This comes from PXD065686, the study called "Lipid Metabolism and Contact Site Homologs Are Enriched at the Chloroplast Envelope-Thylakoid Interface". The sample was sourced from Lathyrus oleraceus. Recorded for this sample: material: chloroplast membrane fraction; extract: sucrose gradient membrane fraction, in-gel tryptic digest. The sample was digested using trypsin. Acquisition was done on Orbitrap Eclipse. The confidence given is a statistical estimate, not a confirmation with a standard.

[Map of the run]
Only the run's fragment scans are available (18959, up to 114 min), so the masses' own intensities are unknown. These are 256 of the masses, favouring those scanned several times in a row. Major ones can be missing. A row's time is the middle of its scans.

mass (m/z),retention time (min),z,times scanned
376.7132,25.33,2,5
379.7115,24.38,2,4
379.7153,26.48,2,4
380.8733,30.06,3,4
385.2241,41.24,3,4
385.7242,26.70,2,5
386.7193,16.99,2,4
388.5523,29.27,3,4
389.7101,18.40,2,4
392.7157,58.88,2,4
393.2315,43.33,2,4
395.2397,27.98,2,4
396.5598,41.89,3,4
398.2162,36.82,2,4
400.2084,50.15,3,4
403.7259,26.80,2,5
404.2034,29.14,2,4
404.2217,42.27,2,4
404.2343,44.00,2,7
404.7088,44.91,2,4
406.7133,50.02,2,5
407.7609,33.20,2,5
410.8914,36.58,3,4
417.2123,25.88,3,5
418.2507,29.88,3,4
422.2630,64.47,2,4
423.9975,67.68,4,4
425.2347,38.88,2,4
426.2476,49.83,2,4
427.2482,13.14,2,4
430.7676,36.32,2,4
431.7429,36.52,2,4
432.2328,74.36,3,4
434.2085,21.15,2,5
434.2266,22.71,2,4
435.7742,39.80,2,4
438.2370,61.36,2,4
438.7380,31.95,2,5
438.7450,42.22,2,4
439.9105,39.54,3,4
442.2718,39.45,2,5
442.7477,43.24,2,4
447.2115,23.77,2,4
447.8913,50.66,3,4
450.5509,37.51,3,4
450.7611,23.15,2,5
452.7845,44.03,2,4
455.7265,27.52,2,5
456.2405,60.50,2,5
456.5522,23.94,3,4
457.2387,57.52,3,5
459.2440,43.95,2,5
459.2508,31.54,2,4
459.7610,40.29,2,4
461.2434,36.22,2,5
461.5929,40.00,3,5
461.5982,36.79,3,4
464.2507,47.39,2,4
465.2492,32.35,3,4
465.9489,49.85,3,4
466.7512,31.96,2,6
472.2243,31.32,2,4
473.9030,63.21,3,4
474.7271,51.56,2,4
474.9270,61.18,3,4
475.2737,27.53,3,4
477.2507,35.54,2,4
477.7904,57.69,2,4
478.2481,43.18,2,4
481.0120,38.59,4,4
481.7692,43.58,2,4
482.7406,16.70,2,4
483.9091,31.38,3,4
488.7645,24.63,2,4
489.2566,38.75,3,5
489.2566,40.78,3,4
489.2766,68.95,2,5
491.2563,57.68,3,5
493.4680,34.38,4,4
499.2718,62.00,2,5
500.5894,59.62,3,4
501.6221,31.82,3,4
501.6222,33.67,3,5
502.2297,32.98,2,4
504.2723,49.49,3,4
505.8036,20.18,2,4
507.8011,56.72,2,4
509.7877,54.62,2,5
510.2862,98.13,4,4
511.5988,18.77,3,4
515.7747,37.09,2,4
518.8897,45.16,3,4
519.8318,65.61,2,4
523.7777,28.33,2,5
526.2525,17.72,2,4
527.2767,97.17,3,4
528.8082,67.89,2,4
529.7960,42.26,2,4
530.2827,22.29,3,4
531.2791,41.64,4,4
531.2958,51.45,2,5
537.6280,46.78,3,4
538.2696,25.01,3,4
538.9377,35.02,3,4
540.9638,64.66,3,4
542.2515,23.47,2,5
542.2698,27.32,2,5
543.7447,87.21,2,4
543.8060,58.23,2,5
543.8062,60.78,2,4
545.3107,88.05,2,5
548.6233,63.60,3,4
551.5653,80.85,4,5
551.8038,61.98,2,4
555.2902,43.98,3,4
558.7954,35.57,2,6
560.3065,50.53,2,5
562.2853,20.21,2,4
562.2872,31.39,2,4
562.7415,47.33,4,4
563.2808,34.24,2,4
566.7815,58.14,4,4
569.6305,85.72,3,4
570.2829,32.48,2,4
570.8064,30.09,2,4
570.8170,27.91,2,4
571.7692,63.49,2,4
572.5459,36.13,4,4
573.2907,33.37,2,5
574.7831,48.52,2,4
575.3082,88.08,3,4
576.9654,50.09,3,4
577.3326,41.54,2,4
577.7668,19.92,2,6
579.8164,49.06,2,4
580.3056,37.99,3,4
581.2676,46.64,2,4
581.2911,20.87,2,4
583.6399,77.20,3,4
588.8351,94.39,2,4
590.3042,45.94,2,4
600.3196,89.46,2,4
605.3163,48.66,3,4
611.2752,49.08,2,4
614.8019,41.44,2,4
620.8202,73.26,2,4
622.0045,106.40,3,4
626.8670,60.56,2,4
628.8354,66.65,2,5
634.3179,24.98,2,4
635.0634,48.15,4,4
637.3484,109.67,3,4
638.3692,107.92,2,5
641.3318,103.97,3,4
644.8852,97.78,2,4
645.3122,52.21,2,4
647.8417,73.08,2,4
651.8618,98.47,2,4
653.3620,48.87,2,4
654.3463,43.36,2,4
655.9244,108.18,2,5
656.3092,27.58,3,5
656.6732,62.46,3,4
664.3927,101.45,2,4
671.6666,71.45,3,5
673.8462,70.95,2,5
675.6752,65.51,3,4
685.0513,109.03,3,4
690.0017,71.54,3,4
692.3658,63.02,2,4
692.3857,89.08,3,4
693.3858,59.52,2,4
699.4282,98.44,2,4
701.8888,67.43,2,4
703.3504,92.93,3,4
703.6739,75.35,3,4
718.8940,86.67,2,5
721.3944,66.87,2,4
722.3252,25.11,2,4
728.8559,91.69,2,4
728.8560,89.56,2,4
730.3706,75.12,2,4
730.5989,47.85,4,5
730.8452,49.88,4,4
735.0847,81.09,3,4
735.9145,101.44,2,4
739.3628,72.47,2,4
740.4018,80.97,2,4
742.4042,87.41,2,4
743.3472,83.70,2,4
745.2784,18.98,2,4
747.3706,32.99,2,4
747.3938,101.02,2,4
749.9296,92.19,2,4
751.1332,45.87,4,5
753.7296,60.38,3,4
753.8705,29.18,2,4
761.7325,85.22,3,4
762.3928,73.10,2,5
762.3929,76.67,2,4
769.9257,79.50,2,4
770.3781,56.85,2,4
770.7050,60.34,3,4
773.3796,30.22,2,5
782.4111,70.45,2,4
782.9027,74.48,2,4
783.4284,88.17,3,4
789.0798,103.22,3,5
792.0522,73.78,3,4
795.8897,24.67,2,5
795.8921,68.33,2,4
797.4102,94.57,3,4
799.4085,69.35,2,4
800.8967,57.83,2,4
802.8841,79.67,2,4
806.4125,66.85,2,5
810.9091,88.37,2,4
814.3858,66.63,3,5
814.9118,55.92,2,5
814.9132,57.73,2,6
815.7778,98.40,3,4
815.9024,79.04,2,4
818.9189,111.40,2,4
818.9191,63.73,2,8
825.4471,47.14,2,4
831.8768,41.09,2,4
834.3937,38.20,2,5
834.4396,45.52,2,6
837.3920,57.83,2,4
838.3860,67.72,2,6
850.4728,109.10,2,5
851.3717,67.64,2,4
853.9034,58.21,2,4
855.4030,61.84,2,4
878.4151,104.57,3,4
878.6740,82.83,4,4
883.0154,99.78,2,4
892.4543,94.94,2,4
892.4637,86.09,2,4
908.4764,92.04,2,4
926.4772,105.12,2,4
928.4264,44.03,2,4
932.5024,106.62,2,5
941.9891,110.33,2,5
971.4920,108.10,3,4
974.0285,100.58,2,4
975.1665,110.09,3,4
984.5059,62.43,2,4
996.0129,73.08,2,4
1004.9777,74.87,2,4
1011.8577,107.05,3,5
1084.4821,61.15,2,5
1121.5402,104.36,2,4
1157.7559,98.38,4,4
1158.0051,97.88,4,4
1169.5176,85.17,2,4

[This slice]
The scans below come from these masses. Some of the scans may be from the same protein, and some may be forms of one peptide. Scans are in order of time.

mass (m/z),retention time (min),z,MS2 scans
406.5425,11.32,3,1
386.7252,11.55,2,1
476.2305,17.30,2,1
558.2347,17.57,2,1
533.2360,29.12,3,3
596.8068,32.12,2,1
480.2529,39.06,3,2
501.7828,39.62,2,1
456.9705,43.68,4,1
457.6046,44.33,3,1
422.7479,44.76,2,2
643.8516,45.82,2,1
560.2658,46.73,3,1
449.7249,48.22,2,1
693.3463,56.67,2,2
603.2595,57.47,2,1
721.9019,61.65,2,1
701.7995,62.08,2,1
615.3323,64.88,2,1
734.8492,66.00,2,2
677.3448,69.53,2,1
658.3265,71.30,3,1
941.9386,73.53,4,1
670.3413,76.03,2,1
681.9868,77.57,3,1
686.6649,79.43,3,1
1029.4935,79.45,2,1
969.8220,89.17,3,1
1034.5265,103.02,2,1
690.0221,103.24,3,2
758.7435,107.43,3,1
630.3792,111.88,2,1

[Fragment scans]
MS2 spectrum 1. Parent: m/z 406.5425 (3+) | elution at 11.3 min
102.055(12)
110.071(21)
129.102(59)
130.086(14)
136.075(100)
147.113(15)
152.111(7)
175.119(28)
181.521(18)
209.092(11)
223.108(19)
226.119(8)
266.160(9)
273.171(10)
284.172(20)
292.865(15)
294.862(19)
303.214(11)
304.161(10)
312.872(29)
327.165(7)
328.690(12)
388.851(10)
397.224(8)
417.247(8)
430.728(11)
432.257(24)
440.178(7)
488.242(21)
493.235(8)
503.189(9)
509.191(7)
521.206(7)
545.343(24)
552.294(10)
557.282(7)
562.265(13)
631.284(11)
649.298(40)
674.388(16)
Peptide matches:
1) NKDGEELERK, probability 0.99
From: Outer envelope protein 80 (KIW84_057916, A0A9D4X4X6)
Labelled peaks:
imm. E: 102.055
y1-H2O: 129.102
y1-NH3: 130.086
y1: 147.113
y2^2: 152.111
b2-NH3: 226.119
y4^2: 273.171
y2: 303.214
y5-H2O^2: 328.690
y7^2: 430.728
y3: 432.257
y8^2: 488.242
y4: 545.343
y9^2: 552.294
y5: 674.388

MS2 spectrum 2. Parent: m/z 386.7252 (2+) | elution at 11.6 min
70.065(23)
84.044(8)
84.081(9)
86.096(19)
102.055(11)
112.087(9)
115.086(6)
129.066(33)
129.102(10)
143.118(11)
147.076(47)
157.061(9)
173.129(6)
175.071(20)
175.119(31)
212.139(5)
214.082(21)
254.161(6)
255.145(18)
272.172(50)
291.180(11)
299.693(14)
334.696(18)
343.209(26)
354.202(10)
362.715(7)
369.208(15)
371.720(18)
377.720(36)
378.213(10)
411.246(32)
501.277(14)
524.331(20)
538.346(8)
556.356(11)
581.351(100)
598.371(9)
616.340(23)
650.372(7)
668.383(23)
Peptide matches:
1) SSGLRPR, probability 0.98
From: Magnesium transporter (KIW84_057140, A0A9D4X523)
Labelled peaks:
imm. P: 70.065
imm. L/I: 86.096
imm. R-NH3: 112.087
a2: 147.076
b2-H2O: 157.061
b2: 175.071
y1: 175.119
b3-H2O: 214.082
y2-H2O: 254.161
y2-NH3: 255.145
y2: 272.172
y5-NH3^2: 291.180
y5^2: 299.693
y6-NH3^2: 334.696
y6^2: 343.209
prec-H2O^2: 377.720
prec-NH3^2: 378.213
y3-NH3: 411.246
b5: 501.277
y4-NH3: 524.331
y5-NH3: 581.351
y6-NH3: 668.383

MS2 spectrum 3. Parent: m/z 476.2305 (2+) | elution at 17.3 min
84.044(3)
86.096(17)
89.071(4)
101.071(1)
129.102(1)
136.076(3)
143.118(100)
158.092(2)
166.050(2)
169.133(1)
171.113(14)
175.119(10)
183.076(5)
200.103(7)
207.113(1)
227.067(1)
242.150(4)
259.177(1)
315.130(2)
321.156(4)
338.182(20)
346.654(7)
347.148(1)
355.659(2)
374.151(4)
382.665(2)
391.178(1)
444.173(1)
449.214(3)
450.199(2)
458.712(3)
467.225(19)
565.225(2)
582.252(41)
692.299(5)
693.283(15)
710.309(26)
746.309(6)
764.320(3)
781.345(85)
Peptide matches:
1) GIAQDEYR, probability 0.99
From: Uncharacterized protein (KIW84_013192, A0A9D5BJP3)
Labelled peaks:
imm. E-H2O: 84.044
imm. L/I: 86.096
imm. Q: 101.071
imm. Y: 136.076
a2: 143.118
y1-NH3: 158.092
b2: 171.113
y1: 175.119
internal-AQ: 200.103
b3: 242.150
internal-AQD: 315.130
y2-NH3: 321.156
y2: 338.182
y5-H2O^2: 346.654
y5-NH3^2: 347.148
y5^2: 355.659
y6-NH3^2: 382.665
y6^2: 391.178
internal-AQDE: 444.173
y3-H2O: 449.214
y3-NH3: 450.199
y3: 467.225
y4-NH3: 565.225
y4: 582.252
y5-H2O: 692.299
y5-NH3: 693.283
y5: 710.309
y6-NH3: 764.320
y6: 781.345

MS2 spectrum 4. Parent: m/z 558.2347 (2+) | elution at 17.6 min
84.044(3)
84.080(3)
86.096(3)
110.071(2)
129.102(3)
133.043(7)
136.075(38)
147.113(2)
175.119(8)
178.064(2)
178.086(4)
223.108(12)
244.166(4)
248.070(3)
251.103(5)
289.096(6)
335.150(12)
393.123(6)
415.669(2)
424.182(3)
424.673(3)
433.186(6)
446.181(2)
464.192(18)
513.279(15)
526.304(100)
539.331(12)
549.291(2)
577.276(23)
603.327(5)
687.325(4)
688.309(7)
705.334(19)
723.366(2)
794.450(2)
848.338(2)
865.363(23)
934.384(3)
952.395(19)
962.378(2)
Peptide matches:
1) YSC(+57.02)QIEC(+57.02)R, probability 0.99
From: Variant 2, Protein NEOXANTHIN-DEFICIENT 1 (KIW84_010045, A0A9D5BDR4)
Labelled peaks:
imm. E-H2O: 84.044
imm. L/I: 86.096
imm. C(cam): 133.043
imm. Y: 136.075
y1: 175.119
a2: 223.108
internal-SC(+57.02): 248.070
b2: 251.103
internal-C(+57.02)Q: 289.096
y2: 335.150
b3-H2O: 393.123
y6-H2O^2: 424.182
y6-NH3^2: 424.673
y6^2: 433.186
y3-H2O: 446.181
y3: 464.192
y4: 577.276
y5-H2O: 687.325
y5-NH3: 688.309
y5: 705.334
y6-NH3: 848.338
y6: 865.363
y7-H2O: 934.384
y7: 952.395

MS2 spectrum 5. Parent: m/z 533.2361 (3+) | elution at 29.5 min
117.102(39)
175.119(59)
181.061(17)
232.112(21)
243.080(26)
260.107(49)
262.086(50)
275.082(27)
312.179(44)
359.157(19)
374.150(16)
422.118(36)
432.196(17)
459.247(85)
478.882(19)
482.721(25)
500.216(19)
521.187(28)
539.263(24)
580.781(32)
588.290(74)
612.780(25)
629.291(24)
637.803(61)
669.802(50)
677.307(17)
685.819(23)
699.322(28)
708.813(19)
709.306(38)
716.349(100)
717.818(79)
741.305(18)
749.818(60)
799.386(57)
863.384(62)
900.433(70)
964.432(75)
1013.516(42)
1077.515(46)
Peptide matches:
1) VC(+57.02)NM(+15.99)LTM(+15.99)QEFHR, probability 0.99
From: Protochlorophyllide reductase, chloroplastic (3PCR, Q01289)
Labelled peaks:
y1: 175.119
a2: 232.112
b2: 260.107
internal-NM(+15.99): 262.086
internal-C(+57.02)N: 275.082
y2: 312.179
b3: 374.150
internal-C(+57.02)NM(+15.99): 422.118
y6^2: 432.196
y3: 459.247
y7^2: 482.721
y11^3: 500.216
b4: 521.187
y8^2: 539.263
y9-CH4SO^2: 580.781
y4: 588.290
y9^2: 612.780
y10-CH4SO^2: 637.803
y10^2: 669.802
y5-NH3: 699.322
y5: 716.349
y11-CH4SO^2: 717.818
y11-NH3^2: 741.305
y11^2: 749.818
y6-CH4SO: 799.386
y6: 863.384
y7-CH4SO: 900.433
y7: 964.432
y8-CH4SO: 1013.516
y8: 1077.515

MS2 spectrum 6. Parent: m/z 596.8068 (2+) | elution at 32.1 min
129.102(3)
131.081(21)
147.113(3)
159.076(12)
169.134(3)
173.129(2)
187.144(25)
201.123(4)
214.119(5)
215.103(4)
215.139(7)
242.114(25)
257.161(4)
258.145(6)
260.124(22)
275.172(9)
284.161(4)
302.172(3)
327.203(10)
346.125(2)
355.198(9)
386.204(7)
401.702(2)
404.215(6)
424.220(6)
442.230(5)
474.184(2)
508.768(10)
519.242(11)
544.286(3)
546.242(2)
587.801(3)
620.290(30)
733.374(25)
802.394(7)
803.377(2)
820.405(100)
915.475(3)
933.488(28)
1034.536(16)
Peptide matches:
1) SATLSLTDEQK, probability 0.99
From: Outer envelope protein 80 (KIW84_057916, A0A9D4X4X6)
Labelled peaks:
y1-H2O: 129.102
a2: 131.081
y1: 147.113
b2: 159.076
internal-LS-CO: 173.129
internal-TL-CO: 187.144
internal-LS: 201.123
internal-TL: 215.139
b3-H2O: 242.114
y2-H2O: 257.161
y2-NH3: 258.145
b3: 260.124
y2: 275.172
internal-TLS-H2O: 284.161
internal-TLS: 302.172
internal-TDE: 346.125
b4-H2O: 355.198
y3-H2O: 386.204
y7-H2O^2: 401.702
y3: 404.215
b5-H2O: 442.230
internal-TDEQ: 474.184
y9-H2O^2: 508.768
y4: 519.242
y10-H2O^2: 544.286
prec-H2O^2: 587.801
y5: 620.290
y6: 733.374
y7-H2O: 802.394
y7-NH3: 803.377
y7: 820.405
y8-H2O: 915.475
y8: 933.488
y9: 1034.536

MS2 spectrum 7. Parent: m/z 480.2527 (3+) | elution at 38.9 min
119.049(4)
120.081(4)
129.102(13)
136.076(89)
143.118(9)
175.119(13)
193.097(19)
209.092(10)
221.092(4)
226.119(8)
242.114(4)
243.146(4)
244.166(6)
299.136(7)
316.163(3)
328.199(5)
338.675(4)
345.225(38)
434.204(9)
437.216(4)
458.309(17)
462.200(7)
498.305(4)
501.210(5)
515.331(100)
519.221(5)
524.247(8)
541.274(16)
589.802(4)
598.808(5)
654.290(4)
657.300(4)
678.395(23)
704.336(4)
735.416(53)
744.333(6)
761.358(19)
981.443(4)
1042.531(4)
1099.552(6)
Peptide matches:
1) NKPGSGYGYGLGIR, probability 0.98
From: Outer envelope protein 80 (KIW84_057916, A0A9D4X4X6)
Labelled peaks:
imm. Y: 136.076
y1: 175.119
internal-GY-CO: 193.097
internal-GY: 221.092
b2-NH3: 226.119
internal-PGS: 242.114
b2: 243.146
internal-PGSG: 299.136
y3-NH3: 328.199
y3: 345.225
y4: 458.309
internal-PGSGY: 462.200
y5-NH3: 498.305
y5: 515.331
internal-PGSGYG: 519.221
b6-NH3: 524.247
b6: 541.274
y12-H2O^2: 589.802
y12^2: 598.808
y6: 678.395
b7: 704.336
y7: 735.416
b8-NH3: 744.333
b8: 761.358
b10: 981.443
y10: 1042.531
y11: 1099.552

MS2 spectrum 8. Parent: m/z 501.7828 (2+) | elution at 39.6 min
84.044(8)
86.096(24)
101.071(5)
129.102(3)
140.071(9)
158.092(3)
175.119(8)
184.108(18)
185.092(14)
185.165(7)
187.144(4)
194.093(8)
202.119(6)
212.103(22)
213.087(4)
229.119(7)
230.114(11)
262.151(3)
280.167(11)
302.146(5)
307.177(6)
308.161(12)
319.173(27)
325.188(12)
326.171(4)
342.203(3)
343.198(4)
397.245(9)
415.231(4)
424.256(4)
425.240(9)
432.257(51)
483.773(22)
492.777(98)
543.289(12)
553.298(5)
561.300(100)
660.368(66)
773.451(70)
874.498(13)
Peptide matches:
1) QTLVELGSR, probability 0.99
From: Magnesium transporter (KIW84_057140, A0A9D4X523)
Labelled peaks:
imm. E-H2O: 84.044
imm. L/I: 86.096
a1: 101.071
y1-NH3: 158.092
y1: 175.119
a2: 202.119
b2-H2O: 212.103
b2-NH3: 213.087
internal-VE: 229.119
b2: 230.114
y2: 262.151
y3-NH3: 302.146
y3: 319.173
b3-H2O: 325.188
b3-NH3: 326.171
internal-LVE: 342.203
b3: 343.198
y4-NH3: 415.231
b4-H2O: 424.256
b4-NH3: 425.240
y4: 432.257
prec-H2O^2: 492.777
y5-H2O: 543.289
b5-H2O: 553.298
y5: 561.300
y6: 660.368
y7: 773.451
y8: 874.498

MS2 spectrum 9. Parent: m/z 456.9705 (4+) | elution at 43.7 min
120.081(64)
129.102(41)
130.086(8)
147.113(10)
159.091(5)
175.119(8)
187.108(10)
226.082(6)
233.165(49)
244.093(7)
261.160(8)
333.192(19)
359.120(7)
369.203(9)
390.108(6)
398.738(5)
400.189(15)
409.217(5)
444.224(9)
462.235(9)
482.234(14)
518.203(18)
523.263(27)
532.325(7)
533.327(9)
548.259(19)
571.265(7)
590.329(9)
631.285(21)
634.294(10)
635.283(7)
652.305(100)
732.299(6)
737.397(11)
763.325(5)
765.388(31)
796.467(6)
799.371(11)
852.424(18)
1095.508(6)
Peptide matches:
1) IKGGC(+57.02)DVDQDFKEWK, probability 0.99
From: Outer envelope pore protein 21, chloroplastic (OEP21, Q9SM57)
Labelled peaks:
imm. F: 120.081
y1-H2O: 129.102
y1-NH3: 130.086
y1: 147.113
imm. W: 159.091
y2: 333.192
internal-DQD: 359.120
y5^2: 369.203
internal-GGC(+57.02)D: 390.108
y3-H2O: 444.224
y3: 462.235
y7-NH3^2: 482.234
y8^2: 548.259
y14^3: 571.265
y4: 590.329
b6: 631.285
y5: 737.397
y6: 852.424
y8: 1095.508
Likely also present: FLENSFR [z=2] - y1 175.119, b2 261.160, y3 409.217, y4 523.263, y5 652.305, y6 765.388

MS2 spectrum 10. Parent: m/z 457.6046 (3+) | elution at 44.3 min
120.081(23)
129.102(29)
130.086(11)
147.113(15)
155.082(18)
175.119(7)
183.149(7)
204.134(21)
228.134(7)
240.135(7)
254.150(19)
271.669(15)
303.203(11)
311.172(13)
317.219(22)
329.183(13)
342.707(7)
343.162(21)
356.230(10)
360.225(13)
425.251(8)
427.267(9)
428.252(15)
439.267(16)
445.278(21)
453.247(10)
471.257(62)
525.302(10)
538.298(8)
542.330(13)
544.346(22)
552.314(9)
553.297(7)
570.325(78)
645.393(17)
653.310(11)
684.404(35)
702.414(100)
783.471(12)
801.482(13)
Peptide matches:
1) KVQDVVGTVQGIK, probability 0.99
From: AIG1-type G domain-containing protein (KIW84_014572, A0A9D5GZA4)
Labelled peaks:
y1-H2O: 129.102
y1-NH3: 130.086
y1: 147.113
internal-VQ: 228.134
internal-TVQ-H2O: 311.172
y3: 317.219
internal-TVQ: 329.183
y7-H2O^2: 342.707
internal-VQD: 343.162
b3: 356.230
y4-H2O: 427.267
y4-NH3: 428.252
y4: 445.278
b4-H2O: 453.247
b4: 471.257
a5: 542.330
y5: 544.346
b5-H2O: 552.314
b5-NH3: 553.297
b5: 570.325
y6: 645.393
y7-H2O: 684.404
y7: 702.414
y8-H2O: 783.471
y8: 801.482

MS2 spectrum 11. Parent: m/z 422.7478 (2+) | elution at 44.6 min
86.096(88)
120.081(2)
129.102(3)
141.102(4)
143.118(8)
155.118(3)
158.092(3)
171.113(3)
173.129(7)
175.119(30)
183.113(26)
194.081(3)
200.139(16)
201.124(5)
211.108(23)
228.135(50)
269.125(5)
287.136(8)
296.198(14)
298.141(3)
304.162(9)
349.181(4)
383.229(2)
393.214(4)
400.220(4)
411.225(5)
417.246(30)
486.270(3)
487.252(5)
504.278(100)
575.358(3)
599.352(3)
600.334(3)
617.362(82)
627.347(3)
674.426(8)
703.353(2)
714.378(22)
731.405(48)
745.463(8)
Peptide matches:
1) LNISLER, probability 0.70
2) LNLSLER, probability 0.30
From: Outer envelope protein 80 (KIW84_057916, A0A9D4X4X6)
Labelled peaks (best match):
imm. L/I: 86.096
y1-NH3: 158.092
internal-IS-CO: 173.129
y1: 175.119
internal-IS-H2O: 183.113
a2: 200.139
internal-IS: 201.124
b2-NH3: 211.108
b2: 228.135
y2-NH3: 287.136
y2: 304.162
y3-NH3: 400.220
b4-NH3: 411.225
y3: 417.246
y4-H2O: 486.270
y4-NH3: 487.252
y4: 504.278
y5-H2O: 599.352
y5-NH3: 600.334
y5: 617.362
y6-NH3: 714.378
y6: 731.405

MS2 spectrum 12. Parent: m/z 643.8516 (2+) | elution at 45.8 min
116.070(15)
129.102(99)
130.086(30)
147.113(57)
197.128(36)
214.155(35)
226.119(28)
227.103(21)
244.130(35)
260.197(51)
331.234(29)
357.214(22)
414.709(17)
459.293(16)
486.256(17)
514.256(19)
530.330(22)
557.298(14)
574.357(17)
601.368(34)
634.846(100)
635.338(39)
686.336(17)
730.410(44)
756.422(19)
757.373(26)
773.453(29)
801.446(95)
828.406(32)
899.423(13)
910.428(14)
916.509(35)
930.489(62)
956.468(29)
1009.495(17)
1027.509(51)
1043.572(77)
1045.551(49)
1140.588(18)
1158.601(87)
Peptide matches:
1) KDLEAEAAQALK, probability 0.99
From: Outer envelope protein 80 (KIW84_057916, A0A9D4X4X6)
Labelled peaks:
y1-H2O: 129.102
y1-NH3: 130.086
y1: 147.113
b2-H2O: 226.119
b2-NH3: 227.103
b2: 244.130
y2: 260.197
y3: 331.234
b3: 357.214
b8^2: 414.709
y4: 459.293
b4: 486.256
b10^2: 514.256
y5: 530.330
b5: 557.298
y6: 601.368
prec-H2O^2: 634.846
prec-NH3^2: 635.338
b6: 686.336
y7: 730.410
b7: 757.373
y8: 801.446
b8: 828.406
y9: 930.489
b9: 956.468
b10-H2O: 1009.495
b10: 1027.509
y10: 1043.572
b11: 1140.588
y11: 1158.601

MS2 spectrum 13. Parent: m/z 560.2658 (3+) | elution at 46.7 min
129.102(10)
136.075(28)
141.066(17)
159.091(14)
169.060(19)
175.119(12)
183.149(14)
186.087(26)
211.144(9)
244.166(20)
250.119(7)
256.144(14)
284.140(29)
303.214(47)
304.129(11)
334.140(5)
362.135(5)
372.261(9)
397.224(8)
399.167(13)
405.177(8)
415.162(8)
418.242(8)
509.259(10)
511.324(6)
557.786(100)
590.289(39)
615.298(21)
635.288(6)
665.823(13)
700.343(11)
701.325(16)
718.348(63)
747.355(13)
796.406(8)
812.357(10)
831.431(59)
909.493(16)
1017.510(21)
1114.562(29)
Peptide matches:
1) ANYTDPWIQGDDKR, probability 0.99
From: Outer envelope protein 80 (KIW84_057916, A0A9D4X4X6)
Labelled peaks:
imm. Y: 136.075
imm. W: 159.091
b2-NH3: 169.060
y1: 175.119
b2: 186.087
internal-PW-CO: 256.144
internal-PW: 284.140
y2: 303.214
internal-PWI: 397.224
internal-DPW: 399.167
y3: 418.242
y8^2: 509.259
y9^2: 557.786
y5: 590.289
y10^2: 615.298
y11^2: 665.823
y6-H2O: 700.343
y6-NH3: 701.325
y6: 718.348
y12^2: 747.355
y7: 831.431
y8: 1017.510
y9: 1114.562

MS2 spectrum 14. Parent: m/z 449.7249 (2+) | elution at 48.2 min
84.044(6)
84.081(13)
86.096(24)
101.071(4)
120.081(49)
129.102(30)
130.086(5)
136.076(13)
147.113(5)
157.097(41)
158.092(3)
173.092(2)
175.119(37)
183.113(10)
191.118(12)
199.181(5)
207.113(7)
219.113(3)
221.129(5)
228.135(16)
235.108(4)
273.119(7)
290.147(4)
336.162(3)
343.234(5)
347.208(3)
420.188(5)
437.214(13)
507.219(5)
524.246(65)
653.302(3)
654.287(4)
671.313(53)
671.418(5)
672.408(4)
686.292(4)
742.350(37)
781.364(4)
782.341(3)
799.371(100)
Peptide matches:
1) VGAFSFDR, probability 0.99
From: a variant or close relative of AIG1-type G domain-containing protein (KIW84_014572, A0A9D5GZA4)
Labelled peaks:
imm. F: 120.081
a2: 129.102
b2: 157.097
y1-NH3: 158.092
y1: 175.119
internal-AF-CO: 191.118
internal-FS-CO: 207.113
internal-AF: 219.113
b3: 228.135
internal-FS: 235.108
y2-NH3: 273.119
y2: 290.147
y5^2: 336.162
y3-NH3: 420.188
y3: 437.214
y4-NH3: 507.219
y4: 524.246
y5-H2O: 653.302
y5-NH3: 654.287
y5: 671.313
y6: 742.350
y7-H2O: 781.364
y7-NH3: 782.341
y7: 799.371

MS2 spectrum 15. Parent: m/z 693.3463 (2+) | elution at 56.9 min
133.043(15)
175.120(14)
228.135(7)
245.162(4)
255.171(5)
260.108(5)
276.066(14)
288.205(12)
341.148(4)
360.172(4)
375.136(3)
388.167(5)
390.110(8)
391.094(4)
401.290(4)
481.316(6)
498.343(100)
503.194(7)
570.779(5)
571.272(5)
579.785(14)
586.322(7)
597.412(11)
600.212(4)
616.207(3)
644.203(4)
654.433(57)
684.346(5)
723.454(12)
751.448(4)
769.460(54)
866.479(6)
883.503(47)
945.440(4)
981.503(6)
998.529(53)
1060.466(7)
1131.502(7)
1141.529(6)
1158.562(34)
Peptide matches:
1) AGVC(+57.02)DNN(+0.98)GVPIIR, probability 0.99
From: Outer envelope protein 80 (KIW84_057916, A0A9D4X4X6)
Labelled peaks:
imm. C(cam): 133.043
y1: 175.120
b3: 228.135
internal-VC(+57.02): 260.108
internal-C(+57.02)D: 276.066
y2: 288.205
a4: 360.172
internal-VC(+57.02)D: 375.136
b4: 388.167
internal-C(+57.02)DN: 390.110
y3: 401.290
y4-NH3: 481.316
y4: 498.343
b5: 503.194
y10-H2O^2: 570.779
y10-NH3^2: 571.272
y10^2: 579.785
y5: 597.412
b6-NH3: 600.212
y6: 654.433
prec-H2O^2: 684.346
y7: 769.460
y8-NH3: 866.479
y8: 883.503
y9-NH3: 981.503
y9: 998.529
y10-NH3: 1141.529
y10: 1158.562

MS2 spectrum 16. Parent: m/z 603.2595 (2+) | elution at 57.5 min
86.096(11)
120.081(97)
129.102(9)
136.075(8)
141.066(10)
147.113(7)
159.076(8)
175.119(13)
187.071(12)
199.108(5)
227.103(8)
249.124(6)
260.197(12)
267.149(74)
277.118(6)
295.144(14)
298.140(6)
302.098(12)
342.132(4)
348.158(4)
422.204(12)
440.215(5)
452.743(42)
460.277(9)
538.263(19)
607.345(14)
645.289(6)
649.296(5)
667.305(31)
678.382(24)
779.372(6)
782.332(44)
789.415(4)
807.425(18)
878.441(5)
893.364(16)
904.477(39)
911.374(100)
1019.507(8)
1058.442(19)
Peptide matches:
1) FFEDESFER, probability 0.99
From: Ribosome-binding factor A (KIW84_050104, A0A9D4WGJ5)
Labelled peaks:
imm. F: 120.081
y1: 175.119
internal-FE-CO: 249.124
a2: 267.149
internal-FE: 277.118
b2: 295.144
y4: 538.263
y5-H2O: 649.296
y5: 667.305
y6: 782.332
y7-H2O: 893.364
y7: 911.374
y8: 1058.442

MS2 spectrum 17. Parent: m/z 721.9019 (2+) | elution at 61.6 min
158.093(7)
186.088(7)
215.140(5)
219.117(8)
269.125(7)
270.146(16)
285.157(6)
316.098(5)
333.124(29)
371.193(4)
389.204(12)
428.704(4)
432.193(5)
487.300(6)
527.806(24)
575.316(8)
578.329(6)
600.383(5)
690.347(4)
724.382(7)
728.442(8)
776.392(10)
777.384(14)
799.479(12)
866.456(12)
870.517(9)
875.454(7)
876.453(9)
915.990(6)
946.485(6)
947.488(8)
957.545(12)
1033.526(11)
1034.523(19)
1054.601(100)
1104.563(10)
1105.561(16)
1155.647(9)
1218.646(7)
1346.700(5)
Peptide matches:
1) SSLTPSAAQLALQR, probability 0.99
From: Zinc protease PQQL-like (KIW84_070554, A0A9D4VG01)
Labelled peaks:
y1-NH3: 158.093
internal-LT: 215.140
b3-H2O: 270.146
b4-H2O: 371.193
b4: 389.204
y4: 487.300
y10^2: 527.806
y11^2: 578.329
y5: 600.383
y6: 728.442
y7: 799.479
y8: 870.517
y9: 957.545
y10: 1054.601
y11: 1155.647
Likely also present: NAM(+15.99)VGGAVTGALASAVSNNKADK [z=3] - b2 186.088, b3 333.124, b4 432.193, y5 575.316, y7 776.392, y8 875.454, y10 1033.526, y11 1104.563

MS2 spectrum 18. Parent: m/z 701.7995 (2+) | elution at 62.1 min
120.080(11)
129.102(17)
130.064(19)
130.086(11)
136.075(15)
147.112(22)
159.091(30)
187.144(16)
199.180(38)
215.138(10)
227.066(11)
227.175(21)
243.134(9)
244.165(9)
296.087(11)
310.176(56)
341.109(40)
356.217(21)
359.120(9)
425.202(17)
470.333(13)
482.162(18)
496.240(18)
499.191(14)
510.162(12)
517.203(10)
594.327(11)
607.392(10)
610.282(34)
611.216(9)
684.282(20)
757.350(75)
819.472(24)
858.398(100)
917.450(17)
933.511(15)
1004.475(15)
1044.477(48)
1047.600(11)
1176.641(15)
Peptide matches:
1) EN(+0.98)NWTFNADYK, probability 0.75
2) ENN(+0.98)WTFNADYK, probability 0.20
From: Outer envelope pore protein 21, chloroplastic (OEP21, Q9SM57)
Labelled peaks (best match):
imm. F: 120.080
y1-H2O: 129.102
y1-NH3: 130.086
imm. Y: 136.075
y1: 147.112
imm. W: 159.091
b2-H2O: 227.066
y2: 310.176
b3-H2O: 341.109
b3: 359.120
y3: 425.202
y4: 496.240
internal-N(+0.98)NWT: 517.203
y5: 610.282
y6: 757.350
y7: 858.398
y8: 1044.477

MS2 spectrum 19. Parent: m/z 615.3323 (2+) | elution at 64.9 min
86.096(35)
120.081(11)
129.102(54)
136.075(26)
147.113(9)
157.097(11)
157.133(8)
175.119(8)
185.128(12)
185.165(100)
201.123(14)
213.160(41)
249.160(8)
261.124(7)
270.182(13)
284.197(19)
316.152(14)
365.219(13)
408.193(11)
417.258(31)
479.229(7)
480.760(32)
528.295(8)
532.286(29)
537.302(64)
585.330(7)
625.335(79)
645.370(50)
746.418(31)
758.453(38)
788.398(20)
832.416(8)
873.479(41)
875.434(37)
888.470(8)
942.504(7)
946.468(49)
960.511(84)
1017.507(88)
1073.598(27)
Peptide matches:
1) VLAASYPYFAK, probability 0.99
From: Protein ACTIVITY OF BC1 COMPLEX KINASE 3 (KIW84_034991, A0A9D4Y2G7)
Labelled peaks:
imm. L/I: 86.096
imm. F: 120.081
y1-H2O: 129.102
imm. Y: 136.075
y1: 147.113
internal-LA-CO: 157.133
internal-LA: 185.128
a2: 185.165
y2-NH3: 201.123
b2: 213.160
internal-YP: 261.124
b3: 284.197
y3: 365.219
internal-PYF: 408.193
internal-PYFA: 479.229
y5: 625.335
y6: 788.398
y7: 875.434
y8: 946.468
y9: 1017.507

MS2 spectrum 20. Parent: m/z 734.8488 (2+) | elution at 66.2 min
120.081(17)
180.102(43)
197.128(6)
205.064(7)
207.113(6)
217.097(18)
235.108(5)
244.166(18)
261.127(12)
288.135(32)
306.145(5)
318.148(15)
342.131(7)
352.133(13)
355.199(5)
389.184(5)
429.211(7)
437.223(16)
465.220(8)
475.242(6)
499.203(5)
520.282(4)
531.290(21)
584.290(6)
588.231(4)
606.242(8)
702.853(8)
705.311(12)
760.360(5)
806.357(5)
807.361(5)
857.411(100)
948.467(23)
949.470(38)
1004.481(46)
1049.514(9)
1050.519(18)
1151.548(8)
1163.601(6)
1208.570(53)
Peptide matches:
1) IM(+15.99)GFFPNDGEVAR, probability 0.99
From: NADH-ubiquinone oxidoreductase 21kDa subunit N-terminal domain-containing protein (KIW84_014778, A0A9D5BNZ0)
Labelled peaks:
imm. F: 120.081
b2-CH4SO: 197.128
internal-M(+15.99)G: 205.064
b2: 261.127
b3: 318.148
internal-M(+15.99)GF: 352.133
y8^2: 429.211
a4: 437.223
b4: 465.220
internal-M(+15.99)GFF: 499.203
y5: 531.290
prec-CH4SO^2: 702.853
y7: 760.360
b7-NH3: 806.357
b7-NH3 13C: 807.361
y8: 857.411
y9: 1004.481
y10: 1151.548
y11: 1208.570

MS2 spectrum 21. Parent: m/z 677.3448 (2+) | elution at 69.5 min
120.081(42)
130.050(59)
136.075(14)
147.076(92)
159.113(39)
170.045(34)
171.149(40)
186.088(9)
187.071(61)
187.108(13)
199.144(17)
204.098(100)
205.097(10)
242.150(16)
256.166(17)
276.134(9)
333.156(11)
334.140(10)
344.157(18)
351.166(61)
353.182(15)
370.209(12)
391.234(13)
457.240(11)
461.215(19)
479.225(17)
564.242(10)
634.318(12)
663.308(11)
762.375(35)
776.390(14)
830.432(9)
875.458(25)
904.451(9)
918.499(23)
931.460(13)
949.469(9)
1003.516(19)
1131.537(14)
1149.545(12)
Peptide matches:
1) VVGYSQQLQFGQ, probability 0.99
From: AIG1-type G domain-containing protein (KIW84_014572, A0A9D5GZA4)
Labelled peaks:
imm. F: 120.081
y1-NH3: 130.050
imm. Y: 136.075
y1: 147.076
a2: 171.149
y2-H2O: 186.088
y2-NH3: 187.071
b2: 199.144
y2: 204.098
internal-FG: 205.097
internal-QL: 242.150
b3: 256.166
internal-QF: 276.134
y3-H2O: 333.156
y3-NH3: 334.140
internal-SQQ: 344.157
y3: 351.166
internal-QQL: 370.209
internal-SQQL: 457.240
y4-H2O: 461.215
y4: 479.225
b6: 634.318
b7: 762.375
b8: 875.458
b9: 1003.516

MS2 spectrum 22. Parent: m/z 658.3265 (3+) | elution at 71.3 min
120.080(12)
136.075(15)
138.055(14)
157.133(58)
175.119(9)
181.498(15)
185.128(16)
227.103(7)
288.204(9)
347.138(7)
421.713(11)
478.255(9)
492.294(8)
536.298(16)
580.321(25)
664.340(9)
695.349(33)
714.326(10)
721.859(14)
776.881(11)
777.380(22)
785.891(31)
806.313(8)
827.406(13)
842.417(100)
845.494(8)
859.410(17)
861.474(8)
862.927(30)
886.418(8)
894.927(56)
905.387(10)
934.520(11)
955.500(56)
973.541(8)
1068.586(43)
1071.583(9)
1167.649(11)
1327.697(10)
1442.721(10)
Peptide matches:
1) AIAM(+15.99)QDC(+57.02)VLIFDYNRK, probability 0.99
From: Magnesium transporter (KIW84_057140, A0A9D4X523)
Labelled peaks:
imm. F: 120.080
imm. Y: 136.075
a2: 157.133
b2: 185.128
internal-AM(+15.99)Q: 347.138
y6^2: 421.713
y7^2: 478.255
y4: 580.321
y10^2: 664.340
y5: 695.349
y11^2: 721.859
y12-H2O^2: 776.881
y12-NH3^2: 777.380
y12^2: 785.891
b7: 806.313
y13-CH4SO^2: 827.406
y6: 842.417
y13^2: 859.410
y14-CH4SO^2: 862.927
y14-NH3^2: 886.418
y14^2: 894.927
b8: 905.387
y7: 955.500
y8: 1068.586
y9: 1167.649
y10: 1327.697
y11: 1442.721

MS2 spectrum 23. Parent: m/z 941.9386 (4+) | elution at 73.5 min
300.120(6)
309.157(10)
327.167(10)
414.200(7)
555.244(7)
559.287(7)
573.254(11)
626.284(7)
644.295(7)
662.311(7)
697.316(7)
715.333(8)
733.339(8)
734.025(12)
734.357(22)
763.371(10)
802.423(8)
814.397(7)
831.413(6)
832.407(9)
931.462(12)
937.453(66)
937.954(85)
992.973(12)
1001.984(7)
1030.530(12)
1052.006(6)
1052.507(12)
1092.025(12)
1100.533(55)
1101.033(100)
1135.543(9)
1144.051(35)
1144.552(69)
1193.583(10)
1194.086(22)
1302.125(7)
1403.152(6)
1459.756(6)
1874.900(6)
Peptide matches:
1) STESSVAAVESDSEVSPTQPDSDSTQIVESRPWEK, probability 0.90
From: 50S ribosomal protein L21, chloroplastic (KIW84_065065, A0A9D4WEE1)
Labelled peaks:
b3-H2O: 300.120
internal-PTQ-H2O: 309.157
internal-PTQ: 327.167
internal-SPTQ: 414.200
y4: 559.287
b6-H2O: 573.254
internal-PTQPDS: 626.284
b7-H2O: 644.295
b8-H2O: 715.333
b8: 733.339
y19^3: 734.025
y19^3 13C: 734.357
y6: 802.423
b9-H2O: 814.397
y14^2: 831.413
b9: 832.407
y7: 931.462
y16^2: 937.453
y16^2 13C: 937.954
y17-NH3^2: 992.973
y8: 1030.530
y18^2: 1052.006
y18^2 13C: 1052.507
y19-NH3^2: 1092.025
y19^2: 1100.533
y19^2 13C: 1101.033
y20-NH3^2: 1135.543
y20^2: 1144.051
y20^2 13C: 1144.552
y21^2: 1193.583
y21^2 13C: 1194.086
y12: 1459.756

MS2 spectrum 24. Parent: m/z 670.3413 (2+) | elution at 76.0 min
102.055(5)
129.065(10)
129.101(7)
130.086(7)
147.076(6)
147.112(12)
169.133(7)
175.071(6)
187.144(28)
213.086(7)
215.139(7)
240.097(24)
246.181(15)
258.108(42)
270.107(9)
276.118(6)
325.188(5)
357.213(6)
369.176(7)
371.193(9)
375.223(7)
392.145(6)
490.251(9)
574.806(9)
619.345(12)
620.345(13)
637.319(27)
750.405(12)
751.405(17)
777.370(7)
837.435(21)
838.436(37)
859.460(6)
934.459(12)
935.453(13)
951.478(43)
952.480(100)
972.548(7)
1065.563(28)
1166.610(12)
Peptide matches:
1) SSTINSIFDEVK, probability 0.99
From: AIG1-type G domain-containing protein (KIW84_014572, A0A9D5GZA4)
Labelled peaks:
imm. E: 102.055
y1-H2O: 129.101
y1-NH3: 130.086
a2: 147.076
y1: 147.112
b2: 175.071
y2: 246.181
b3-H2O: 258.108
b3: 276.118
y3-H2O: 357.213
b4-H2O: 371.193
y3: 375.223
internal-FDE: 392.145
y4: 490.251
y5: 637.319
y6: 750.405
y7: 837.435
y8-NH3: 934.459
y8: 951.478

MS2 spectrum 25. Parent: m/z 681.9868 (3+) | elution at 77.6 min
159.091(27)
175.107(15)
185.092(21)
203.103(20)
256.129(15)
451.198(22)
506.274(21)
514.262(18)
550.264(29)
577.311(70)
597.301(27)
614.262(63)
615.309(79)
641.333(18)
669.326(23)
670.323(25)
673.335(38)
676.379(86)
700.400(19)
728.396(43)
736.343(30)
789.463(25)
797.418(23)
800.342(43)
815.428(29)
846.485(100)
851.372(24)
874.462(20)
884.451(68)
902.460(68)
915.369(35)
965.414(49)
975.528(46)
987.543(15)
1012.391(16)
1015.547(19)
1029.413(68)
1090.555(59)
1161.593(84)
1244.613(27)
Peptide matches:
1) RLDETISSINDWYM(+15.99)ER, probability 0.99
From: Outer envelope protein 80 (KIW84_057916, A0A9D4X4X6)
Labelled peaks:
imm. W: 159.091
y3: 451.198
b4: 514.262
y4-CH4SO: 550.264
b5-H2O: 597.301
y4: 614.262
b5: 615.309
a6: 700.400
b6: 728.396
y5-CH4SO: 736.343
b7-H2O: 797.418
y5: 800.342
b7: 815.428
y6-CH4SO: 851.372
a8: 874.462
b8-H2O: 884.451
b8: 902.460
y6: 915.369
y7-CH4SO: 965.414
a9: 987.543
y7-NH3: 1012.391
b9: 1015.547
y7: 1029.413
b11: 1244.613

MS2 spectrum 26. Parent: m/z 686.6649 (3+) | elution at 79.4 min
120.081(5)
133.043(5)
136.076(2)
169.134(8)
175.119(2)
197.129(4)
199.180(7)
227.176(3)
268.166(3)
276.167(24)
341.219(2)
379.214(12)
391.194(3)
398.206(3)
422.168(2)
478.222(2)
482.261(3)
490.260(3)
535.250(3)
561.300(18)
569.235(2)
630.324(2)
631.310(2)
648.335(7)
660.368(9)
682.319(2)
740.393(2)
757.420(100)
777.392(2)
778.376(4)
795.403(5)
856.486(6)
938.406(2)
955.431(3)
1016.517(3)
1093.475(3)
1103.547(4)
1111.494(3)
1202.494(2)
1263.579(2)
Peptide matches:
1) IINSGYFC(+57.02)SC(+57.02)VPVAVDTR, probability 0.99
From: Outer envelope protein 80 (KIW84_057916, A0A9D4X4X6)
Labelled peaks:
imm. F: 120.081
imm. C(cam): 133.043
imm. Y: 136.076
internal-VP-CO: 169.134
y1: 175.119
internal-VP: 197.129
a2: 199.180
b2: 227.176
internal-PVA: 268.166
y2: 276.167
b3: 341.219
y7^2: 379.214
y3: 391.194
internal-NSGY: 422.168
internal-PVAVD: 482.261
y4: 490.260
y5: 561.300
b6-H2O: 630.324
b6-NH3: 631.310
b6: 648.335
y6: 660.368
y7-NH3: 740.393
y7: 757.420
b7-H2O: 777.392
b7-NH3: 778.376
b7: 795.403
y8: 856.486
b8-NH3: 938.406
b8: 955.431
y9: 1016.517
y10: 1103.547
b10: 1202.494
y11: 1263.579

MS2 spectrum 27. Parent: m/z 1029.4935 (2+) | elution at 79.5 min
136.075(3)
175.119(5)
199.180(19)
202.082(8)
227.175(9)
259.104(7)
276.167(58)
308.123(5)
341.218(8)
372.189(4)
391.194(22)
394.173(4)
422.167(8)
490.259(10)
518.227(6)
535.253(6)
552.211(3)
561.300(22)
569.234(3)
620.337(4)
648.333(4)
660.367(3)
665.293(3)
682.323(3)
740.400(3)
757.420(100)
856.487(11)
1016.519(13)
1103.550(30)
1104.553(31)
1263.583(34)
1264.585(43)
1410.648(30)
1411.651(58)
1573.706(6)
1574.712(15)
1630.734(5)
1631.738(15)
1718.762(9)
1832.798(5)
Same neutral mass as scan 26, in a different charge state and at about the same time. Recurring here: that scan's y4, y5, y6, y7, y8, y9, y10 and y11.
Peptide matches:
1) IINSGYFC(+57.02)SC(+57.02)VPVAVDTR, probability 0.99
From: Outer envelope protein 80 (KIW84_057916, A0A9D4X4X6)
Labelled peaks:
imm. Y: 136.075
y1: 175.119
a2: 199.180
internal-NS: 202.082
b2: 227.175
internal-NSG: 259.104
y2: 276.167
internal-SGY: 308.123
b3: 341.218
internal-INSG: 372.189
y3: 391.194
internal-NSGY: 422.167
y4: 490.259
y5: 561.300
a6: 620.337
b6: 648.333
y6: 660.367
y7-NH3: 740.400
y7: 757.420
y8: 856.487
y9: 1016.519
y10: 1103.550
y10 13C: 1104.553
y11: 1263.583
y11 13C: 1264.585
y12: 1410.648
y13: 1573.706
y14: 1630.734

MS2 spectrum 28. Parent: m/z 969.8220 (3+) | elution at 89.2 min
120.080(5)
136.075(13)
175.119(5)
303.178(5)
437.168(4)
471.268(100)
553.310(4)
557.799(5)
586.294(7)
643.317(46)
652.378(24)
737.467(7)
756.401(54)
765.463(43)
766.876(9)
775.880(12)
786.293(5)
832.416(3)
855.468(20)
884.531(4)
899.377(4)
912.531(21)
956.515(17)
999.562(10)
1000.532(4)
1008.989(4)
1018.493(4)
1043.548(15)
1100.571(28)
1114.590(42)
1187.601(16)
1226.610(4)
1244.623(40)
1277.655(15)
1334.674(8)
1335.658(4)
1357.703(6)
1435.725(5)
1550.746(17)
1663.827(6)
Peptide matches:
1) RPVEAVIFSDYGTDLGSGSTVLGDPAGAR, probability 0.99
From: Outer envelope protein 80 (KIW84_057916, A0A9D4X4X6)
Labelled peaks:
imm. F: 120.080
imm. Y: 136.075
y1: 175.119
y3: 303.178
internal-DYGT: 437.168
y5: 471.268
b5: 553.310
b10^2: 557.799
y6: 586.294
y7: 643.317
b6: 652.378
a7: 737.467
y8: 756.401
b7: 765.463
b14-H2O^2: 766.876
b14^2: 775.880
b15^2: 832.416
y9: 855.468
a8: 884.531
b8: 912.531
y10: 956.515
b9: 999.562
b20-NH3^2: 1018.493
y11: 1043.548
y12: 1100.571
b10: 1114.590
y13: 1187.601
y14-H2O: 1226.610
y14: 1244.623
b11: 1277.655
b12: 1334.674
y15: 1357.703
b13: 1435.725
b14: 1550.746
b15: 1663.827

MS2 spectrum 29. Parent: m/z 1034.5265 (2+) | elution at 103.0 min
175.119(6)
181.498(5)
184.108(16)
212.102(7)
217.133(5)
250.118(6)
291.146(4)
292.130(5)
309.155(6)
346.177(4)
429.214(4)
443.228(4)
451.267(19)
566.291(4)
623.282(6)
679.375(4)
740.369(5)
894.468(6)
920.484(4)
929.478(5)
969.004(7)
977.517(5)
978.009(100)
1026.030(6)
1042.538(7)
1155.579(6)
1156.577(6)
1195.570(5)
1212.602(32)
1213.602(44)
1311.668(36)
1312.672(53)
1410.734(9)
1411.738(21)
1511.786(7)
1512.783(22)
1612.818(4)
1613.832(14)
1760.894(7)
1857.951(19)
Peptide matches:
1) NPPFTTVVGNFNTLDYLR, probability 0.99
From: NADH-ubiquinone oxidoreductase 21kDa subunit N-terminal domain-containing protein (KIW84_014778, A0A9D5BNZ0)
Labelled peaks:
y1: 175.119
a2: 184.108
b2: 212.102
b3-H2O: 291.146
b3-NH3: 292.130
b3: 309.155
internal-PFT: 346.177
internal-PPFT: 443.228
y3: 451.267
y4: 566.291
y5: 679.375
b7-NH3: 740.369
y7: 894.468
y17-NH3^2: 969.004
y17^2: 977.517
y9: 1155.579
b11-H2O: 1156.577
y10-NH3: 1195.570
y10: 1212.602
y10 13C: 1213.602
y11: 1311.668
y11 13C: 1312.672
y12: 1410.734
y13: 1511.786
y14: 1612.818

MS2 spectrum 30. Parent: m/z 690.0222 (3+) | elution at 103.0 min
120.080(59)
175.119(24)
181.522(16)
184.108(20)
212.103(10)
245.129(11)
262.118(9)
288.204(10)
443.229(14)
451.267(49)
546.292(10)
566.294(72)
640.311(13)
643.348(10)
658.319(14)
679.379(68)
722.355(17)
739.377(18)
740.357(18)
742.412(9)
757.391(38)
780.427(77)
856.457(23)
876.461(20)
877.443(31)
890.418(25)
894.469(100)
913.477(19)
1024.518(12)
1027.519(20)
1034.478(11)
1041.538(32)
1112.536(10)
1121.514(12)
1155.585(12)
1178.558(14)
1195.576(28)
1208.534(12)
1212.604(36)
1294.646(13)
The same neutral mass as scan 29, in a different charge state and at about the same time. Recurring here: that scan's b2, y1, y3, y4, y5, y7, y9 and y10.
Peptide matches:
1) NPPFTTVVGNFNTLDYLR, probability 0.99
From: NADH-ubiquinone oxidoreductase 21kDa subunit N-terminal domain-containing protein (KIW84_014778, A0A9D5BNZ0)
Labelled peaks:
imm. F: 120.080
y1: 175.119
a2: 184.108
b2: 212.103
internal-PF: 245.129
internal-NF: 262.118
y2: 288.204
internal-PPFT: 443.229
y3: 451.267
internal-PFTTV: 546.292
y4: 566.294
b6-H2O: 640.311
internal-PPFTTV: 643.348
b6: 658.319
y5: 679.379
b7-H2O: 739.377
b7-NH3: 740.357
b7: 757.391
y6: 780.427
b8: 856.457
y7-H2O: 876.461
y7-NH3: 877.443
y7: 894.469
b9: 913.477
y8-NH3: 1024.518
b10: 1027.519
y8: 1041.538
y9: 1155.585
y10-NH3: 1195.576
y10: 1212.604
y11-NH3: 1294.646

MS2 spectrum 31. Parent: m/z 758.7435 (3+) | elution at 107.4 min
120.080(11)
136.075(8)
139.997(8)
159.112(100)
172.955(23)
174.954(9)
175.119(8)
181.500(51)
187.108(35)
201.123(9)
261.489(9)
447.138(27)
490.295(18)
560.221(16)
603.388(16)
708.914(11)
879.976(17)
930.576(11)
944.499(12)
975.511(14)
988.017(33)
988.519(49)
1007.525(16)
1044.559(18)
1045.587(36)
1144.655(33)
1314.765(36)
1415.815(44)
Peptide matches:
1) SVISEDDITGLVDDIVINTKK, probability 0.99
From: Uncharacterized protein (KIW84_013192, A0A9D5BJP3)
Labelled peaks:
a2: 159.112
b2: 187.108
internal-IS: 201.123
internal-SEDD: 447.138
y4: 490.295
y5: 603.388
y16^2: 879.976
y8: 930.576
y17^2: 944.499
y18^2: 988.017
y18^2 13C: 988.519
y19^2: 1044.559
y9: 1045.587
y10: 1144.655
y12: 1314.765
y13: 1415.815

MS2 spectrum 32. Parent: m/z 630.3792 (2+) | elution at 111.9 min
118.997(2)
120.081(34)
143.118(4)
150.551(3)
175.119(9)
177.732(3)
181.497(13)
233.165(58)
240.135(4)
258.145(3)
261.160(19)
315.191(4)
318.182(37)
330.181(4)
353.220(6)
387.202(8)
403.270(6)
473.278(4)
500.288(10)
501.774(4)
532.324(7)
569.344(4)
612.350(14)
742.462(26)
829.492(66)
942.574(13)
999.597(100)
Peptide matches:
1) FLGLSLPPFLR, probability 0.99
From: Uncharacterized protein (KIW84_013052, A0A9D5GXH4)
Labelled peaks:
imm. F: 120.081
y1: 175.119
a2: 233.165
internal-GLS-H2O: 240.135
internal-GLS: 258.145
b2: 261.160
y5^2: 315.191
b3: 318.182
b5-H2O: 500.288
y4: 532.324
y5-NH3: 612.350
y6: 742.462
y7: 829.492
y8: 942.574
y9: 999.597

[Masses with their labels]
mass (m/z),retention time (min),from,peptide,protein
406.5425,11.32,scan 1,NKDGEELERK,Outer envelope protein 80 (A0A9D4X4X6)
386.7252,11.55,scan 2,SSGLRPR,Magnesium transporter (A0A9D4X523)
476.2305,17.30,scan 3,GIAQDEYR,Uncharacterized protein (A0A9D5BJP3)
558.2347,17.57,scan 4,YSC(+57.02)QIEC(+57.02)R,"Variant 2, Protein NEOXANTHIN-DEFICIENT 1 (A0A9D5BDR4)"
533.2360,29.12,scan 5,VC(+57.02)NM(+15.99)LTM(+15.99)QEFHR,3PCR
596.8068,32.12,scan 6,SATLSLTDEQK,Outer envelope protein 80 (A0A9D4X4X6)
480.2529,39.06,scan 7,NKPGSGYGYGLGIR,Outer envelope protein 80 (A0A9D4X4X6)
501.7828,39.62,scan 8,QTLVELGSR,Magnesium transporter (A0A9D4X523)
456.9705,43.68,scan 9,IKGGC(+57.02)DVDQDFKEWK,OEP21
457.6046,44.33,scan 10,KVQDVVGTVQGIK,AIG1-type G domain-containing protein (A0A9D5GZA4)
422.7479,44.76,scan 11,LNISLER (I or L uncertain),Outer envelope protein 80 (A0A9D4X4X6)
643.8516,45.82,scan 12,KDLEAEAAQALK,Outer envelope protein 80 (A0A9D4X4X6)
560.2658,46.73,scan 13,ANYTDPWIQGDDKR,Outer envelope protein 80 (A0A9D4X4X6)
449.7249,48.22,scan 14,VGAFSFDR,a variant or close relative of AIG1-type G domain-containing protein (A0A9D5GZA4)
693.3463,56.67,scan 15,AGVC(+57.02)DNN(+0.98)GVPIIR,Outer envelope protein 80 (A0A9D4X4X6)
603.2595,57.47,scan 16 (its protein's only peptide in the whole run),FFEDESFER,Ribosome-binding factor A (A0A9D4WGJ5) (rests on one peptide)
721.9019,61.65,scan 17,SSLTPSAAQLALQR,Zinc protease PQQL-like (A0A9D4VG01)
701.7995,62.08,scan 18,EN(+0.98)NWTFNADYK (site uncertain),OEP21
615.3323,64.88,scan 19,VLAASYPYFAK,Protein ACTIVITY OF BC1 COMPLEX KINASE 3 (A0A9D4Y2G7)
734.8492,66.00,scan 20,IM(+15.99)GFFPNDGEVAR,NADH-ubiquinone oxidoreductase 21kDa subunit N-terminal domain-containing protein (A0A9D5BNZ0)
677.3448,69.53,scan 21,VVGYSQQLQFGQ,AIG1-type G domain-containing protein (A0A9D5GZA4)
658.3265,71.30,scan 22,AIAM(+15.99)QDC(+57.02)VLIFDYNRK,Magnesium transporter (A0A9D4X523)
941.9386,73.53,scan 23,STESSVAAVESDSEVSPTQPDSDSTQIVESRPWEK,"50S ribosomal protein L21, chloroplastic (A0A9D4WEE1)"
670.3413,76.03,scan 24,SSTINSIFDEVK,AIG1-type G domain-containing protein (A0A9D5GZA4)
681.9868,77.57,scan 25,RLDETISSINDWYM(+15.99)ER,Outer envelope protein 80 (A0A9D4X4X6)
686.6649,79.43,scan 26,IINSGYFC(+57.02)SC(+57.02)VPVAVDTR,Outer envelope protein 80 (A0A9D4X4X6)
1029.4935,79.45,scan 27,IINSGYFC(+57.02)SC(+57.02)VPVAVDTR,Outer envelope protein 80 (A0A9D4X4X6)
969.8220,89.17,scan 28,RPVEAVIFSDYGTDLGSGSTVLGDPAGAR,Outer envelope protein 80 (A0A9D4X4X6)
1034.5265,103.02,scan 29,NPPFTTVVGNFNTLDYLR,NADH-ubiquinone oxidoreductase 21kDa subunit N-terminal domain-containing protein (A0A9D5BNZ0)
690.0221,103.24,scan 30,NPPFTTVVGNFNTLDYLR,NADH-ubiquinone oxidoreductase 21kDa subunit N-terminal domain-containing protein (A0A9D5BNZ0)
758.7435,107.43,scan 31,SVISEDDITGLVDDIVINTKK,Uncharacterized protein (A0A9D5BJP3)
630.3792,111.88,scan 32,FLGLSLPPFLR,Uncharacterized protein (A0A9D5GXH4)

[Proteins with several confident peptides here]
- Scans 1, 6, 7, 11, 12, 13, 15, 25, 26, 27 and 28: 10 peptides of Outer envelope protein 80 (KIW84_057916, A0A9D4X4X6). These scans cover residues 100-110, 140-160, 180-197, 244-259, 405-411, 420-433, 490-502 and 628-670 of its 700 residues.
- Scans 2, 8 and 22: 3 peptides of Magnesium transporter (KIW84_057140, A0A9D4X523). These scans cover residues 148-154, 188-203 and 280-288 of its 453 residues.
- Scans 3 and 31: 2 peptides of Uncharacterized protein (KIW84_013192, A0A9D5BJP3). These scans cover residues 77-84 and 105-125 of its 139 residues.
- Scans 9 and 18: 2 peptides of Outer envelope pore protein 21, chloroplastic (OEP21, Q9SM57). These scans cover residues 105-119 and 158-168 of its 177 residues.
- Scans 10, 14, 21 and 24: 4 peptides of AIG1-type G domain-containing protein (KIW84_014572, A0A9D5GZA4) or of its close relatives.
- Scans 20, 29 and 30: 2 peptides of NADH-ubiquinone oxidoreductase 21kDa subunit N-terminal domain-containing protein (KIW84_014778, A0A9D5BNZ0). These scans cover residues 19-36 and 85-97 of its 101 residues.